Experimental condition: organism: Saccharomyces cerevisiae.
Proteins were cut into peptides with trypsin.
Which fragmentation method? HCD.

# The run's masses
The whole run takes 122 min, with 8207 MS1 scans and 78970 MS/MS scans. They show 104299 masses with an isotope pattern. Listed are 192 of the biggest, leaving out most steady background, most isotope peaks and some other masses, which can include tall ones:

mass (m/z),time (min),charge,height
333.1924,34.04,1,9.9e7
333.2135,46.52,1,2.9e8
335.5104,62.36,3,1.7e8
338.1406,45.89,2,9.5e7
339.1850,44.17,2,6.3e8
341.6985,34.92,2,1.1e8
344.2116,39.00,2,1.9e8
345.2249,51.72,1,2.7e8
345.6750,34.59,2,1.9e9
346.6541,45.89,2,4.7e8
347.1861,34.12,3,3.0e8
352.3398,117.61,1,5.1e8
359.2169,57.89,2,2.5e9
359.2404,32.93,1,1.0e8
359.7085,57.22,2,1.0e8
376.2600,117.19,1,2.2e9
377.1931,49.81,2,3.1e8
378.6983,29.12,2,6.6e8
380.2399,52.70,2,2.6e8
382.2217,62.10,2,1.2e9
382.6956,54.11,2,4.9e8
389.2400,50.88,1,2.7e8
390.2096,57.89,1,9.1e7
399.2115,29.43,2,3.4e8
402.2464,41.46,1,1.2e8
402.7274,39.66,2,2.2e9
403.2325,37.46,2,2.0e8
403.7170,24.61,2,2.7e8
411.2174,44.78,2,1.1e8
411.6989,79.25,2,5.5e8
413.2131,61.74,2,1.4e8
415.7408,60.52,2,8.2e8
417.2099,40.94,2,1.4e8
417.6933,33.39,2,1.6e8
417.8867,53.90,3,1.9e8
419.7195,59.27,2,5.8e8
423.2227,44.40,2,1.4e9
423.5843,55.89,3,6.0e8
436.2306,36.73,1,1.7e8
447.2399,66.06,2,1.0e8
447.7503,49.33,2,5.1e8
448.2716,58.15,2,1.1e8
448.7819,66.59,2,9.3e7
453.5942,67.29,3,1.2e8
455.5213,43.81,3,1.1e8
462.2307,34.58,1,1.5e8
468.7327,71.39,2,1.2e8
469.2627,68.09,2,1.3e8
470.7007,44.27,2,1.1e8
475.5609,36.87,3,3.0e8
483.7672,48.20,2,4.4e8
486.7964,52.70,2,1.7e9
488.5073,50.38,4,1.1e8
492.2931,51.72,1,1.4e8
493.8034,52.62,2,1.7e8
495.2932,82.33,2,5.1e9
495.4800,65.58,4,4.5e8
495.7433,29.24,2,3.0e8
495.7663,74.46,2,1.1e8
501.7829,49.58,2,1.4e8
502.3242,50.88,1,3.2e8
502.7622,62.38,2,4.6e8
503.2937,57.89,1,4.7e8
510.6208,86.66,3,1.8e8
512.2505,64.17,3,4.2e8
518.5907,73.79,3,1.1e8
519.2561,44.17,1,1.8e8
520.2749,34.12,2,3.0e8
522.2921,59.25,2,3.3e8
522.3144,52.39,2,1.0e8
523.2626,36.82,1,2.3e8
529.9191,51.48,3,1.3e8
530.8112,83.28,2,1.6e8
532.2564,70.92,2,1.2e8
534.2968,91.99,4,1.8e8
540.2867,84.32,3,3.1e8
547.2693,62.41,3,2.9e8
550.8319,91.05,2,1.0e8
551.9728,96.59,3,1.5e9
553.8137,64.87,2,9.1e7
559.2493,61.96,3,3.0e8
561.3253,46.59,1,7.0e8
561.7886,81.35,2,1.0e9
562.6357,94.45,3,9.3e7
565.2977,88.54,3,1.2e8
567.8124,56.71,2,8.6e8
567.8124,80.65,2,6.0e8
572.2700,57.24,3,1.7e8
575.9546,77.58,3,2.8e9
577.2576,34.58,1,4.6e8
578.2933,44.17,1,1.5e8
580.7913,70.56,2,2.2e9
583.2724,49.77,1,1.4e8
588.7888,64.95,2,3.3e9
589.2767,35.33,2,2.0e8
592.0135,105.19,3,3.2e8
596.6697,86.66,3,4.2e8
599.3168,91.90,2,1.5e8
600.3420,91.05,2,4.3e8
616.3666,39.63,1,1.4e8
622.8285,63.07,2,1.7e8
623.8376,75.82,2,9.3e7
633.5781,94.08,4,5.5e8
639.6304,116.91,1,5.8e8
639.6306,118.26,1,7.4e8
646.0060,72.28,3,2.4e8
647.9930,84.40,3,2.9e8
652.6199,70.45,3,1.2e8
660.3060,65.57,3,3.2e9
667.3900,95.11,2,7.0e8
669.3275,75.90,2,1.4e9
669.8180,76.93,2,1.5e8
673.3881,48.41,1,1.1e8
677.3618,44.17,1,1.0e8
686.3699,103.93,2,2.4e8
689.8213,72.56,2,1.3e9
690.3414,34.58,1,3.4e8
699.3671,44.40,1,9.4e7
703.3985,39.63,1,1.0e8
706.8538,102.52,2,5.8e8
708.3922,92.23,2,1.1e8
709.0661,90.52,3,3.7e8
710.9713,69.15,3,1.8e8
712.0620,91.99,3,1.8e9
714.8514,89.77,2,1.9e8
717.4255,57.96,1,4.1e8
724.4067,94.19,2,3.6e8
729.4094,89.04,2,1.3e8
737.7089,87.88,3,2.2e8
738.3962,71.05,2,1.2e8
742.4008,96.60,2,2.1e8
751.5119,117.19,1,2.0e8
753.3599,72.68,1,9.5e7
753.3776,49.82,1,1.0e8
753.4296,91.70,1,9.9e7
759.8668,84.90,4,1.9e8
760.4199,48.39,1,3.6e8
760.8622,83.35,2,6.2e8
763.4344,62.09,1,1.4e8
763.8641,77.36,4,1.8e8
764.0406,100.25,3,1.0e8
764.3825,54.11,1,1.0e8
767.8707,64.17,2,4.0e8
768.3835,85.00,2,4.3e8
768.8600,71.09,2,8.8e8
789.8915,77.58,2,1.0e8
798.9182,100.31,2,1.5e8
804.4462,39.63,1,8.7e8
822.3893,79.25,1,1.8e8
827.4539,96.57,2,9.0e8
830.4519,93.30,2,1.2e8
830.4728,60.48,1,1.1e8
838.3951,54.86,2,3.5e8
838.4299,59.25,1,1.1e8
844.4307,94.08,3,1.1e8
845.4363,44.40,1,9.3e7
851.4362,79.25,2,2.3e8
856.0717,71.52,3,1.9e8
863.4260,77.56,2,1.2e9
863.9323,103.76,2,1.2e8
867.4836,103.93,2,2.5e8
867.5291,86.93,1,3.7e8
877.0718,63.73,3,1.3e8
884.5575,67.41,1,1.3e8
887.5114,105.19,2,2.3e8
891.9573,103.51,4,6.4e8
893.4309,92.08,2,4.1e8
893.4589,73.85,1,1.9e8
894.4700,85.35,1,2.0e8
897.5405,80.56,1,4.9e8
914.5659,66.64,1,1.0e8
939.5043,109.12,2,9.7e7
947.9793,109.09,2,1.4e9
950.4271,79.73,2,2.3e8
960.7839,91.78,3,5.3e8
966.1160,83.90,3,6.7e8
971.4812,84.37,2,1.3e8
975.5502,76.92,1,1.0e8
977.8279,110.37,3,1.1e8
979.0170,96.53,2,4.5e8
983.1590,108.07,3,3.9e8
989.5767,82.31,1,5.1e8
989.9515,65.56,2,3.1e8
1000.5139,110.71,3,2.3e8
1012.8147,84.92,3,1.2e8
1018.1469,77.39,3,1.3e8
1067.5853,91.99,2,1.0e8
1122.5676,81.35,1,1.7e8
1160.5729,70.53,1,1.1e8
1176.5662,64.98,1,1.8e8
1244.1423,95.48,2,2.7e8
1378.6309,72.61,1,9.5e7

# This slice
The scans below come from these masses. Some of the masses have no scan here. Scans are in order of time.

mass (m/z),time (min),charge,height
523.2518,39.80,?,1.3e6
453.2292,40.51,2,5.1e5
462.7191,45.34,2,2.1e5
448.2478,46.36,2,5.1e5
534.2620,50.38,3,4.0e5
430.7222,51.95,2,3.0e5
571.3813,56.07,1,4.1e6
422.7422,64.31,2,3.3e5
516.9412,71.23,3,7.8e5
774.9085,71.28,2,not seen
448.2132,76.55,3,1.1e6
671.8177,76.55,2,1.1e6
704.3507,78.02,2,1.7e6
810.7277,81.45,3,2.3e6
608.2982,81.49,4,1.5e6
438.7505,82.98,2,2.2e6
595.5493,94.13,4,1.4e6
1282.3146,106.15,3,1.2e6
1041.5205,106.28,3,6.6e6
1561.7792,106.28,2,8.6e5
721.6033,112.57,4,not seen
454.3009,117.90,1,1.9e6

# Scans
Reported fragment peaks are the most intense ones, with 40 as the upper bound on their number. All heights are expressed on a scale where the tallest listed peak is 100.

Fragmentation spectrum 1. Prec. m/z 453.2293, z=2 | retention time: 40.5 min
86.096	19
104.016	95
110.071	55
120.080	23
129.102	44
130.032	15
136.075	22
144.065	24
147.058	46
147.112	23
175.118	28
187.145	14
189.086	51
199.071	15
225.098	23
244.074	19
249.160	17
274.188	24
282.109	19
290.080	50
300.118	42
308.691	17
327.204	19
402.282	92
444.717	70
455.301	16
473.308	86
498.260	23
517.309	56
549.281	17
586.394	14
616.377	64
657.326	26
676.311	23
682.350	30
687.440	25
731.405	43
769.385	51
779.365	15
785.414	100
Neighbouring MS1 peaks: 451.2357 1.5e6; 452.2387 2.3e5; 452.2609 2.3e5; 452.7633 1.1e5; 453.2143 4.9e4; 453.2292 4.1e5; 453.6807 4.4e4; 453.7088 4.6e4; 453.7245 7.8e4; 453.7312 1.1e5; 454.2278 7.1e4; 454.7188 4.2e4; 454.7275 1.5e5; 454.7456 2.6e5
What each peak is: y1+ +K = 147.112, y3+ +VR = 402.282, y4+ +D = 517.309, y5+ +V = 616.377, y5++ = 308.691, y6+ +D = 731.405, b2+ +C[+71.0371]D = 290.080, y1-H2O+ = 129.102, a1+ = 147.058, precursor-NH3++ = 444.717
Putative peptide: C[+71.0371]DVDVRK (prob. 90%)

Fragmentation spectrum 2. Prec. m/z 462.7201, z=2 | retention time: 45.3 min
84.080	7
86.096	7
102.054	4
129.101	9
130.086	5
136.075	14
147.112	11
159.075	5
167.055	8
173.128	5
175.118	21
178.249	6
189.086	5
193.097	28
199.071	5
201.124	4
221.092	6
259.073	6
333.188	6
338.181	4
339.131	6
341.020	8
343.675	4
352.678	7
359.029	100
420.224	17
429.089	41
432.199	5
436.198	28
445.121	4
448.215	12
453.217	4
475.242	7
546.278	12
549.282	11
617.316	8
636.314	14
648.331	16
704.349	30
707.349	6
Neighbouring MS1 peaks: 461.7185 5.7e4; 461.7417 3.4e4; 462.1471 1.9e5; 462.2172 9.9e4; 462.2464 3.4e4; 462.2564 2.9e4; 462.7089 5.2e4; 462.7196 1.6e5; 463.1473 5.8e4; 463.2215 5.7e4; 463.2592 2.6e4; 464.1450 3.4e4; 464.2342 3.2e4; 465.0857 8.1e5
What each peak is: y1+ +R = 175.118, y2+ +Y = 338.181, y3+ +H = 475.242, y4+ +A = 546.278, y5+ +A = 617.316, y6+ +S = 704.349, y6++ = 352.678, b2+ +GY = 221.092, y6-H2O++ = 343.675, a2+ = 193.097, imm Y = 136.075
Putative peptide: GYSAAHYR (prob. 99%)

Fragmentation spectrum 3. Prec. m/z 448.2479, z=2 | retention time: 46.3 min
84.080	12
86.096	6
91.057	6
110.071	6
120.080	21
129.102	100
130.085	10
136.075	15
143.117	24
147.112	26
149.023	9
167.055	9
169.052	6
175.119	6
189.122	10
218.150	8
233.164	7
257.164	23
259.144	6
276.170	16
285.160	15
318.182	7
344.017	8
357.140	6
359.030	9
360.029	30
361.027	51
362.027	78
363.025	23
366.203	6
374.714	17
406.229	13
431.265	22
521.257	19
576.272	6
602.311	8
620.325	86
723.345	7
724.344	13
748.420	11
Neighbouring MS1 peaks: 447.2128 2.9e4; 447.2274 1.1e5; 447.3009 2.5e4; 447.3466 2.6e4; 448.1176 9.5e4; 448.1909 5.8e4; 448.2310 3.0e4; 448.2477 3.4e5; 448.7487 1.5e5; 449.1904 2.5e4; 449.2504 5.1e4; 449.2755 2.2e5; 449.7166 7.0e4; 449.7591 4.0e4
What each peak is: y1+ +K = 147.112, y2+ +A = 218.150, y4+ +ST = 406.229, y5+ +D = 521.257, y6+ +V = 620.325, y7+ +K = 748.420, y7++ = 374.714, b2+ +FK = 276.170, y1-H2O+ = 129.102, y1-NH3+ = 130.085, y6-H2O+ = 602.311, y7-NH3++ = 366.203, b2-NH3+ = 259.144, imm K-NH3 = 84.080, imm F = 120.080
Putative peptide: FKVDSTAK (prob. 99%)

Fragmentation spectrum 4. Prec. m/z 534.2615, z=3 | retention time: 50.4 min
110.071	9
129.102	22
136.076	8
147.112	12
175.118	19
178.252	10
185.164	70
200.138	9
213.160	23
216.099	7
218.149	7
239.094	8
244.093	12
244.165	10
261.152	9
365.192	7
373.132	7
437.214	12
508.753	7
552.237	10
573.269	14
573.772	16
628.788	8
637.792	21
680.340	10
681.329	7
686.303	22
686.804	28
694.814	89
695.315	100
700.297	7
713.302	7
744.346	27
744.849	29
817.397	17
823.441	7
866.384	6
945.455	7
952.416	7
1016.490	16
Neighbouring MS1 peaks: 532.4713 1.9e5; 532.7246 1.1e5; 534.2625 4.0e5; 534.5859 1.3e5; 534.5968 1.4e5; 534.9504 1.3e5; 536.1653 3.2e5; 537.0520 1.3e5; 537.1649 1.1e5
What each peak is: y1+ +R = 175.118, y3+ +FD = 437.214, y4+ +D = 552.237, y5+ +K = 680.340, y6+ +H = 817.397, y7+ +Q = 945.455, y8+ +A = 1016.490, y8++ = 508.753, y9++ +E = 573.269, y10++ +E = 637.792, y11++ +N = 694.814, y12++ +V = 744.346, b2+ +LV = 213.160, y10-H2O++ = 628.788, y11-NH3++ = 686.303, a2+ = 185.164, internal-NE-CO = 216.099, internal-NE = 244.093, internal-NEE = 373.132, imm H = 110.071, y9++ isotope = 573.772, y11-NH3++ isotope = 686.804, y11++ isotope = 695.315, y12++ isotope = 744.849
Putative peptide: LVNEEAQHKDFDR (prob. 99%)

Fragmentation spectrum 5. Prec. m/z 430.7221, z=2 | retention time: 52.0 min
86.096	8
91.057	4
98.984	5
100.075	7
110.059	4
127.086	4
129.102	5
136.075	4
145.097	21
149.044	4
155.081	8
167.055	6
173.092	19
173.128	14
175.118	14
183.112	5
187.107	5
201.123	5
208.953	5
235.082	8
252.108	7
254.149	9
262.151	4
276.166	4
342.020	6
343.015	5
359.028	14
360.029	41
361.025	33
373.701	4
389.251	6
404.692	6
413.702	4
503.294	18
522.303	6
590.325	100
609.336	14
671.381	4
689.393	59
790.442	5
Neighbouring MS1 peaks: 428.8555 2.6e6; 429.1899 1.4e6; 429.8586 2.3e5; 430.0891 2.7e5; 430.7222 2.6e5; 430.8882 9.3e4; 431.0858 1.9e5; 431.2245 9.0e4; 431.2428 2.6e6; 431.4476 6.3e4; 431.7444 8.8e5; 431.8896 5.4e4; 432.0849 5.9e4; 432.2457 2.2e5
What each peak is: y1+ +R = 175.118, y2+ +S = 262.151, y4+ +FI = 522.303, y5+ +S = 609.336, y6++ +H = 373.701, b2+ +NH = 252.108, b2-NH3+ = 235.082, imm L/I = 86.096
Putative peptide: NHSFISR (prob. 90%)

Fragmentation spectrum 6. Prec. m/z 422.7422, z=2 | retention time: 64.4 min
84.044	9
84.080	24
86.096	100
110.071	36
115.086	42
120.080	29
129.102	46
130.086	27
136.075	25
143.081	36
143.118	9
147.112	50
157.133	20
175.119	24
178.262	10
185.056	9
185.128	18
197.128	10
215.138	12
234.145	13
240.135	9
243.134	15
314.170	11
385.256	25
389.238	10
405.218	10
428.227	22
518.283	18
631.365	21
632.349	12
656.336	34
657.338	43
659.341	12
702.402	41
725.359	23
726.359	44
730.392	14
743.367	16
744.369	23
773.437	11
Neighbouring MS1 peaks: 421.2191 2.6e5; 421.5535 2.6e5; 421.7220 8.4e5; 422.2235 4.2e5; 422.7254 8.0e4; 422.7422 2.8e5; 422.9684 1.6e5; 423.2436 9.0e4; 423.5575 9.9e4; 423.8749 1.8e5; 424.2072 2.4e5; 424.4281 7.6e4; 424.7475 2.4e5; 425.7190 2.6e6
What each peak is: y1+ +K = 147.112, y3+ +LE = 389.238, y4+ +E = 518.283, y5+ +L = 631.365, y6+ +A = 702.402, y7+ +A = 773.437, b2+ +AA = 143.081, y1-H2O+ = 129.102, y1-NH3+ = 130.086, a2+ = 115.086, internal-ALE = 314.170, imm E-H2O = 84.044, imm K-NH3 = 84.080, imm L/I = 86.096
Putative peptide: AAALELEK (prob. 99%)

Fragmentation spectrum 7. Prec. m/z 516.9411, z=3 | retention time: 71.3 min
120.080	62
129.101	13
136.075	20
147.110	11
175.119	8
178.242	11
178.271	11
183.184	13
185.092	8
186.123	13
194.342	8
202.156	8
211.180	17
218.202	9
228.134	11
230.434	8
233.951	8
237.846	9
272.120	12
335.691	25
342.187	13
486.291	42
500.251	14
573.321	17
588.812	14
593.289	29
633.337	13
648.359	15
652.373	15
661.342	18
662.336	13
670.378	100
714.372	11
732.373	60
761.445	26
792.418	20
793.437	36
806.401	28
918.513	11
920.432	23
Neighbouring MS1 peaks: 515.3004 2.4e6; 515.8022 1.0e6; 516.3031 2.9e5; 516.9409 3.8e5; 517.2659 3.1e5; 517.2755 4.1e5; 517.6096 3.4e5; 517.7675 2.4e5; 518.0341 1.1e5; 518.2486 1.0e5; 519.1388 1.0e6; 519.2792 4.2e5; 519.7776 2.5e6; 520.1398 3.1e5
What each peak is: y1+ +K = 147.110, y4+ +PIE = 486.291, y5+ +S = 573.321, y6+ +P = 670.378, y6++ = 335.691, b6+ = 661.342, b7+ +A = 732.373, y1-H2O+ = 129.101, y6-H2O+ = 652.373, b7-H2O+ = 714.372, a6+ = 633.337, internal-PS = 185.092, imm F = 120.080
Putative peptide: C[+71.0371]KVTSAAFPSPIEK (prob. 90%)

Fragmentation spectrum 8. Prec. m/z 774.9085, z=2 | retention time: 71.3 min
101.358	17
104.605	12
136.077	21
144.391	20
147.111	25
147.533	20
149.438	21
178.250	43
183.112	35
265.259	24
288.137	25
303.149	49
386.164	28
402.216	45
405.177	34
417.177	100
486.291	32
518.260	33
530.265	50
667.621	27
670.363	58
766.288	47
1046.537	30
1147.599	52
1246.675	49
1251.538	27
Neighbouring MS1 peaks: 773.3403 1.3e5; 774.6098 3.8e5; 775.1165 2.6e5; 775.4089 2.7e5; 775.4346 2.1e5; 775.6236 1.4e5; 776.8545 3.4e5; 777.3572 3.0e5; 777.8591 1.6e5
What each peak is: y1+ +K = 147.111, y4+ +PIE = 486.291, y10+ = 1046.537, y11+ +T = 1147.599, y12+ +V = 1246.675, b2+ +C[+71.0371]K = 303.149, b3+ +V = 402.216
Putative peptide: C[+71.0371]KVTSAAFPSPIEK (prob. 90%)

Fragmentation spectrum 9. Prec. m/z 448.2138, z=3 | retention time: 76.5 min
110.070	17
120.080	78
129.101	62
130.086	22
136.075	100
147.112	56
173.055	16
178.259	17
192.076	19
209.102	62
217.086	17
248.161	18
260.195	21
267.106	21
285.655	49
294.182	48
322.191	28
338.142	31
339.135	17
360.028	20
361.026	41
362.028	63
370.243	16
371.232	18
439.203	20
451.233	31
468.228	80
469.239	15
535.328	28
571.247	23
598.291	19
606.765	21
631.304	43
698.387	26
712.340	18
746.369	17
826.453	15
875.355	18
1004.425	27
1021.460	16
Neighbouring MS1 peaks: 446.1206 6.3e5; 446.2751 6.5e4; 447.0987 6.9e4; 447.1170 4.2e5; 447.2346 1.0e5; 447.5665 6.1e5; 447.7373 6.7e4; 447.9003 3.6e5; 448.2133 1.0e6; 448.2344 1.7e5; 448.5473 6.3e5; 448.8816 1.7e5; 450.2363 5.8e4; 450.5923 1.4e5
What each peak is: y1+ +K = 147.112, y2+ +F = 294.182, y3+ +C[+71.0371] = 468.228, y7+ = 1021.460, b3+ +LAH = 322.191, b4+ +E = 451.233, b5+ +F = 598.291, b6+ +N = 712.340, y1-H2O+ = 129.101, y1-NH3+ = 130.086, y7-NH3+ = 1004.425, y8-NH3++ = 571.247, y9-NH3++ = 606.765, internal-AH = 209.102, imm H = 110.070, imm F = 120.080, imm Y = 136.075
Putative peptide: LAHEFNYC[+71.0371]FK (prob. 90%)

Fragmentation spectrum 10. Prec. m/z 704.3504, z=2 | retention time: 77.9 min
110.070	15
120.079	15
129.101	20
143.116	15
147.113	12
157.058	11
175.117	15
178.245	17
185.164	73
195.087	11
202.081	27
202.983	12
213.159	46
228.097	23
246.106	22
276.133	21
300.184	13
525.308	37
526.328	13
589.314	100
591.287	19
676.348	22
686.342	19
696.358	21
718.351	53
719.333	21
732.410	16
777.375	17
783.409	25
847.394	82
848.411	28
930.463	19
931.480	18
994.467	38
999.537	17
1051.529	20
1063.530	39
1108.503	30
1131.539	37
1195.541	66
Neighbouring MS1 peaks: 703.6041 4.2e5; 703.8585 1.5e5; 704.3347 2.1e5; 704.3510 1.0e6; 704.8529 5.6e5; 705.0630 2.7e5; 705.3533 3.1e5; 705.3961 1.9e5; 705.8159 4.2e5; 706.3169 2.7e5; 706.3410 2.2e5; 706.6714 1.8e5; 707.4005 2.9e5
What each peak is: y1+ +R = 175.117, y5+ = 589.314, y6+ +E = 718.351, y7+ +E = 847.394, y8+ +F = 994.467, y9+ +N = 1108.503, y10+ +S = 1195.541, b2+ +VL = 213.159, y5-CH4SO+ = 525.308, y8-CH4SO+ = 930.463, y10-CH4SO+ = 1131.539, a2+ = 185.164, internal-SN = 202.081, imm F = 120.079
Putative peptide: VLSNFEEPGLM[Oxidation]R (prob. 98%)

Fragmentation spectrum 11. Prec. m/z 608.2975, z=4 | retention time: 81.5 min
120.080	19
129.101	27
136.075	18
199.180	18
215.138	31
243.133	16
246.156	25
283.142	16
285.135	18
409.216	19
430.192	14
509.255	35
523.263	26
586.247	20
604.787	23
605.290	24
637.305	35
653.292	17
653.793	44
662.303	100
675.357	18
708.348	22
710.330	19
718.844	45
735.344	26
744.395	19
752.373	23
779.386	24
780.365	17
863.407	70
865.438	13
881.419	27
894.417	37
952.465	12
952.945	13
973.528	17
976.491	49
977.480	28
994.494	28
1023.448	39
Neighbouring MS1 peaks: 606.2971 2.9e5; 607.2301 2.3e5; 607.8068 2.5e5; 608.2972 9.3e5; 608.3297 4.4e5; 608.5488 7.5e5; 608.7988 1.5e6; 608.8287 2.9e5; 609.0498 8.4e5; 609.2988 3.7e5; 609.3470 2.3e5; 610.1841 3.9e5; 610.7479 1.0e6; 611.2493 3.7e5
What each peak is: y2+ +AR = 246.156, y3+ +Y = 409.216, y4+ +N = 523.263, y5+ +N = 637.305, y6+ +A = 708.348, y7+ +A = 779.386, y8+ +D = 894.417, y9+ +E = 1023.448, y11++ +GK = 604.787, y12++ +N[Deamidated] = 662.303, y13++ +I = 718.844, y17++ = 952.465, b2+ +EL = 243.133, b7+ = 881.419, b8+ +L = 994.494, y12-H2O++ = 653.292, y12-NH3++ = 653.793, y13-NH3++ = 710.330, b4-H2O+ = 509.255, b6-H2O+ = 735.344, b7-H2O+ = 863.407, b8-H2O+ = 976.491, b8-NH3+ = 977.480, a2+ = 215.138, internal-FH = 285.135, internal-N[Deamidated]GKE = 430.192, imm F = 120.080, imm Y = 136.075, y11++ isotope = 605.290
Putative peptide: ELFHPEQLIN[Deamidated]GKEDAANNYAR (prob. 98%)

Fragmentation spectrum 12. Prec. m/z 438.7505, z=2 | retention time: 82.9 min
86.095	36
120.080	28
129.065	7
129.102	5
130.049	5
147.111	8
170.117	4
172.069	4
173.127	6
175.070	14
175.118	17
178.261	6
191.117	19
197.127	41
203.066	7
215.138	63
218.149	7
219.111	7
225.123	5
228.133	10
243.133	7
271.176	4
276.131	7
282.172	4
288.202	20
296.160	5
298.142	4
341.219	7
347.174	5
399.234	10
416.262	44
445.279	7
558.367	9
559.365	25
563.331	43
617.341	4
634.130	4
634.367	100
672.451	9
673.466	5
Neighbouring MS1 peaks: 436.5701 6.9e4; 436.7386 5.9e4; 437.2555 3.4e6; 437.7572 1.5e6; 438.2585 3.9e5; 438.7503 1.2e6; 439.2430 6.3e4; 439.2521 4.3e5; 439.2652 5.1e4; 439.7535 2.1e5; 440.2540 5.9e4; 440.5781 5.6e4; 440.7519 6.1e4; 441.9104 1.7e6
What each peak is: y1+ +R = 175.118, y2+ +L = 288.202, y3+ +Q = 416.262, y4+ +F = 563.331, y4++ = 282.172, y5+ +A = 634.367, b2+ +EI = 243.133, y2-NH3+ = 271.176, y3-NH3+ = 399.234, y5-NH3+ = 617.341, b2-H2O+ = 225.123, b3-H2O+ = 296.160, a2+ = 215.138, internal-AF-CO = 191.117, internal-AF = 219.111, internal-AFQ = 347.174, imm L/I = 86.095, imm F = 120.080
Putative peptide: EIAFQLR (prob. 98%)

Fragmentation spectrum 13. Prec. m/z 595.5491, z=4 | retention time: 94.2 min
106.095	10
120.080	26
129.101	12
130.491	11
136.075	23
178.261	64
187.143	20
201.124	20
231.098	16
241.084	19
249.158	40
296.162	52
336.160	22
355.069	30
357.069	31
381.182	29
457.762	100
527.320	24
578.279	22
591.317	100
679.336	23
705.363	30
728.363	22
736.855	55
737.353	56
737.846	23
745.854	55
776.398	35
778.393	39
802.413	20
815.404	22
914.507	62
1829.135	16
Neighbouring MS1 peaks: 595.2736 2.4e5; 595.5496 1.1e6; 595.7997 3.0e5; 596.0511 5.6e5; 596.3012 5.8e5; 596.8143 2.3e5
What each peak is: y3+ +M[Oxidation]SK = 381.182, y5+ +PI = 591.317, y5++ = 296.162, y6+ +N = 705.363, y7+ +A = 776.398, b12++ = 745.854, y1-H2O+ = 129.101, y5-CH4SO+ = 527.320, b2-H2O+ = 241.084, b11-H2O++ = 679.336, b12-H2O++ = 736.855, a2+ = 231.098, imm F = 120.080, b12-H2O++ isotope = 737.353
Putative peptide: EEFDDKLKELQDIANPIM[Oxidation]SK (prob. 90%)

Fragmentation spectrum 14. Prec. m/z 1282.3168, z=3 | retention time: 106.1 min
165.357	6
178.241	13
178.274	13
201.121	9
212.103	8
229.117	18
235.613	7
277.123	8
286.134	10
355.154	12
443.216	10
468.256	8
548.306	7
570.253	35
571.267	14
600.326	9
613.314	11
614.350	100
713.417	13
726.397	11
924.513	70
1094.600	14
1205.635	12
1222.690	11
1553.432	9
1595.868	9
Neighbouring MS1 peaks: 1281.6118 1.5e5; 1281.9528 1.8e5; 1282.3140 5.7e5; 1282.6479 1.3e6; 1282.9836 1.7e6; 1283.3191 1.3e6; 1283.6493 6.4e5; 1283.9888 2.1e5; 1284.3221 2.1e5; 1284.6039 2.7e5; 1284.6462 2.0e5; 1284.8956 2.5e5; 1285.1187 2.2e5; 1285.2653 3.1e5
What each peak is: y5+ = 614.350, y6+ +V = 713.417, y8+ +PN = 924.513, y10+ +GL = 1094.600, y11+ +Q = 1222.690, b2+ +DL = 229.117, b4+ +VD = 443.216, b6+ +LG = 613.314, b7+ +I = 726.397, y11-NH3+ = 1205.635, a2+ = 201.121, internal-PN = 212.103
Putative peptide: DLVDLGIWDDSM[Oxidation]KQYLITQN[Deamidated]GSIQGLPNVPQELK (prob. 75%)

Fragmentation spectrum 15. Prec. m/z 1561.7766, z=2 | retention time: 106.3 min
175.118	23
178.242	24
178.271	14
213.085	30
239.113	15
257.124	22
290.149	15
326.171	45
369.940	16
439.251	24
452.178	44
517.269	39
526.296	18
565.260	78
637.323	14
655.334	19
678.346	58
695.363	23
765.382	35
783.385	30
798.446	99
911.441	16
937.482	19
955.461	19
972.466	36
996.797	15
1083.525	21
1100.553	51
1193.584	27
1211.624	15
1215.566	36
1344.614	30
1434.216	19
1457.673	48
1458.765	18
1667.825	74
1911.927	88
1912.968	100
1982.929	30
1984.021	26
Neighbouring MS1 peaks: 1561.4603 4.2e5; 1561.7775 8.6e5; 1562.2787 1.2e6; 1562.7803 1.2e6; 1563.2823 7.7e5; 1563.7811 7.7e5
What each peak is: y1+ +R = 175.118, y2+ +D = 290.149, y4+ +NL = 517.269, y7+ +PAL = 798.446, y9+ +QC[+71.0371] = 1100.553, y10+ +D = 1215.566, y11+ +E = 1344.614, y12+ +L = 1457.673, y14+ +PI = 1667.825, y16+ +PF = 1911.927, b2+ +QQ = 257.124, b6+ = 695.363, b8+ +SE = 911.441, y8-NH3+ = 955.461, y9-NH3+ = 1083.525, b2-H2O+ = 239.113, b4-NH3+ = 452.178, b5-NH3+ = 565.260, b6-NH3+ = 678.346, b7-NH3+ = 765.382, b11-H2O+ = 1193.584, internal-PD = 213.085, internal-PDL = 326.171, internal-PDLL = 439.251
Putative peptide: QQPDLLSEQTAPFPILEDQC[+71.0371]PALNLDR (prob. 90%)

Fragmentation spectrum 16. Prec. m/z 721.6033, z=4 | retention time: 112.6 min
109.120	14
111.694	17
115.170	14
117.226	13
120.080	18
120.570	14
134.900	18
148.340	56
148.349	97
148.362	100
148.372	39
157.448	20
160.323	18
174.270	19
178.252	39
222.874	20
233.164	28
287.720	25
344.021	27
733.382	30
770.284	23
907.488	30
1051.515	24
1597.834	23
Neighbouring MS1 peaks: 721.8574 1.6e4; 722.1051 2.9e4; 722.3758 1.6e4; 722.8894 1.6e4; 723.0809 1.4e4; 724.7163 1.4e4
What each peak is: none
Putative peptide: unidentified

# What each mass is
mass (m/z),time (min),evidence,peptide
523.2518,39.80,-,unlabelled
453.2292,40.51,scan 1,C[+71.0371]DVDVRK
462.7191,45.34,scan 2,GYSAAHYR
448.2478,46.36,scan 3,FKVDSTAK
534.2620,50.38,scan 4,LVNEEAQHKDFDR
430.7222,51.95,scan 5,NHSFISR
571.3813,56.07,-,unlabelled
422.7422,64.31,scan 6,AAALELEK
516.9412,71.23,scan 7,C[+71.0371]KVTSAAFPSPIEK
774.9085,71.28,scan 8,C[+71.0371]KVTSAAFPSPIEK
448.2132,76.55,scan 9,LAHEFNYC[+71.0371]FK
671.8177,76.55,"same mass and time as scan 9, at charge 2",LAHEFNYC[+71.0371]FK
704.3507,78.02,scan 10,VLSNFEEPGLM[Oxidation]R
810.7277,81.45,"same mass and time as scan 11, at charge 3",ELFHPEQLIN[Deamidated]GKEDAANNYAR
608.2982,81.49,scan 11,ELFHPEQLIN[Deamidated]GKEDAANNYAR
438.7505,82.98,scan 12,EIAFQLR
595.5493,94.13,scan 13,EEFDDKLKELQDIANPIM[Oxidation]SK
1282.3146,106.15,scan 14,DLVDLGIWDDSM[Oxidation]KQYLITQN[Deamidated]GSIQGLPNVPQELK (uncertain)
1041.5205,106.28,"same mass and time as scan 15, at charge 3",QQPDLLSEQTAPFPILEDQC[+71.0371]PALNLDR
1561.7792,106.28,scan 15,QQPDLLSEQTAPFPILEDQC[+71.0371]PALNLDR
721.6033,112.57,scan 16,unlabelled
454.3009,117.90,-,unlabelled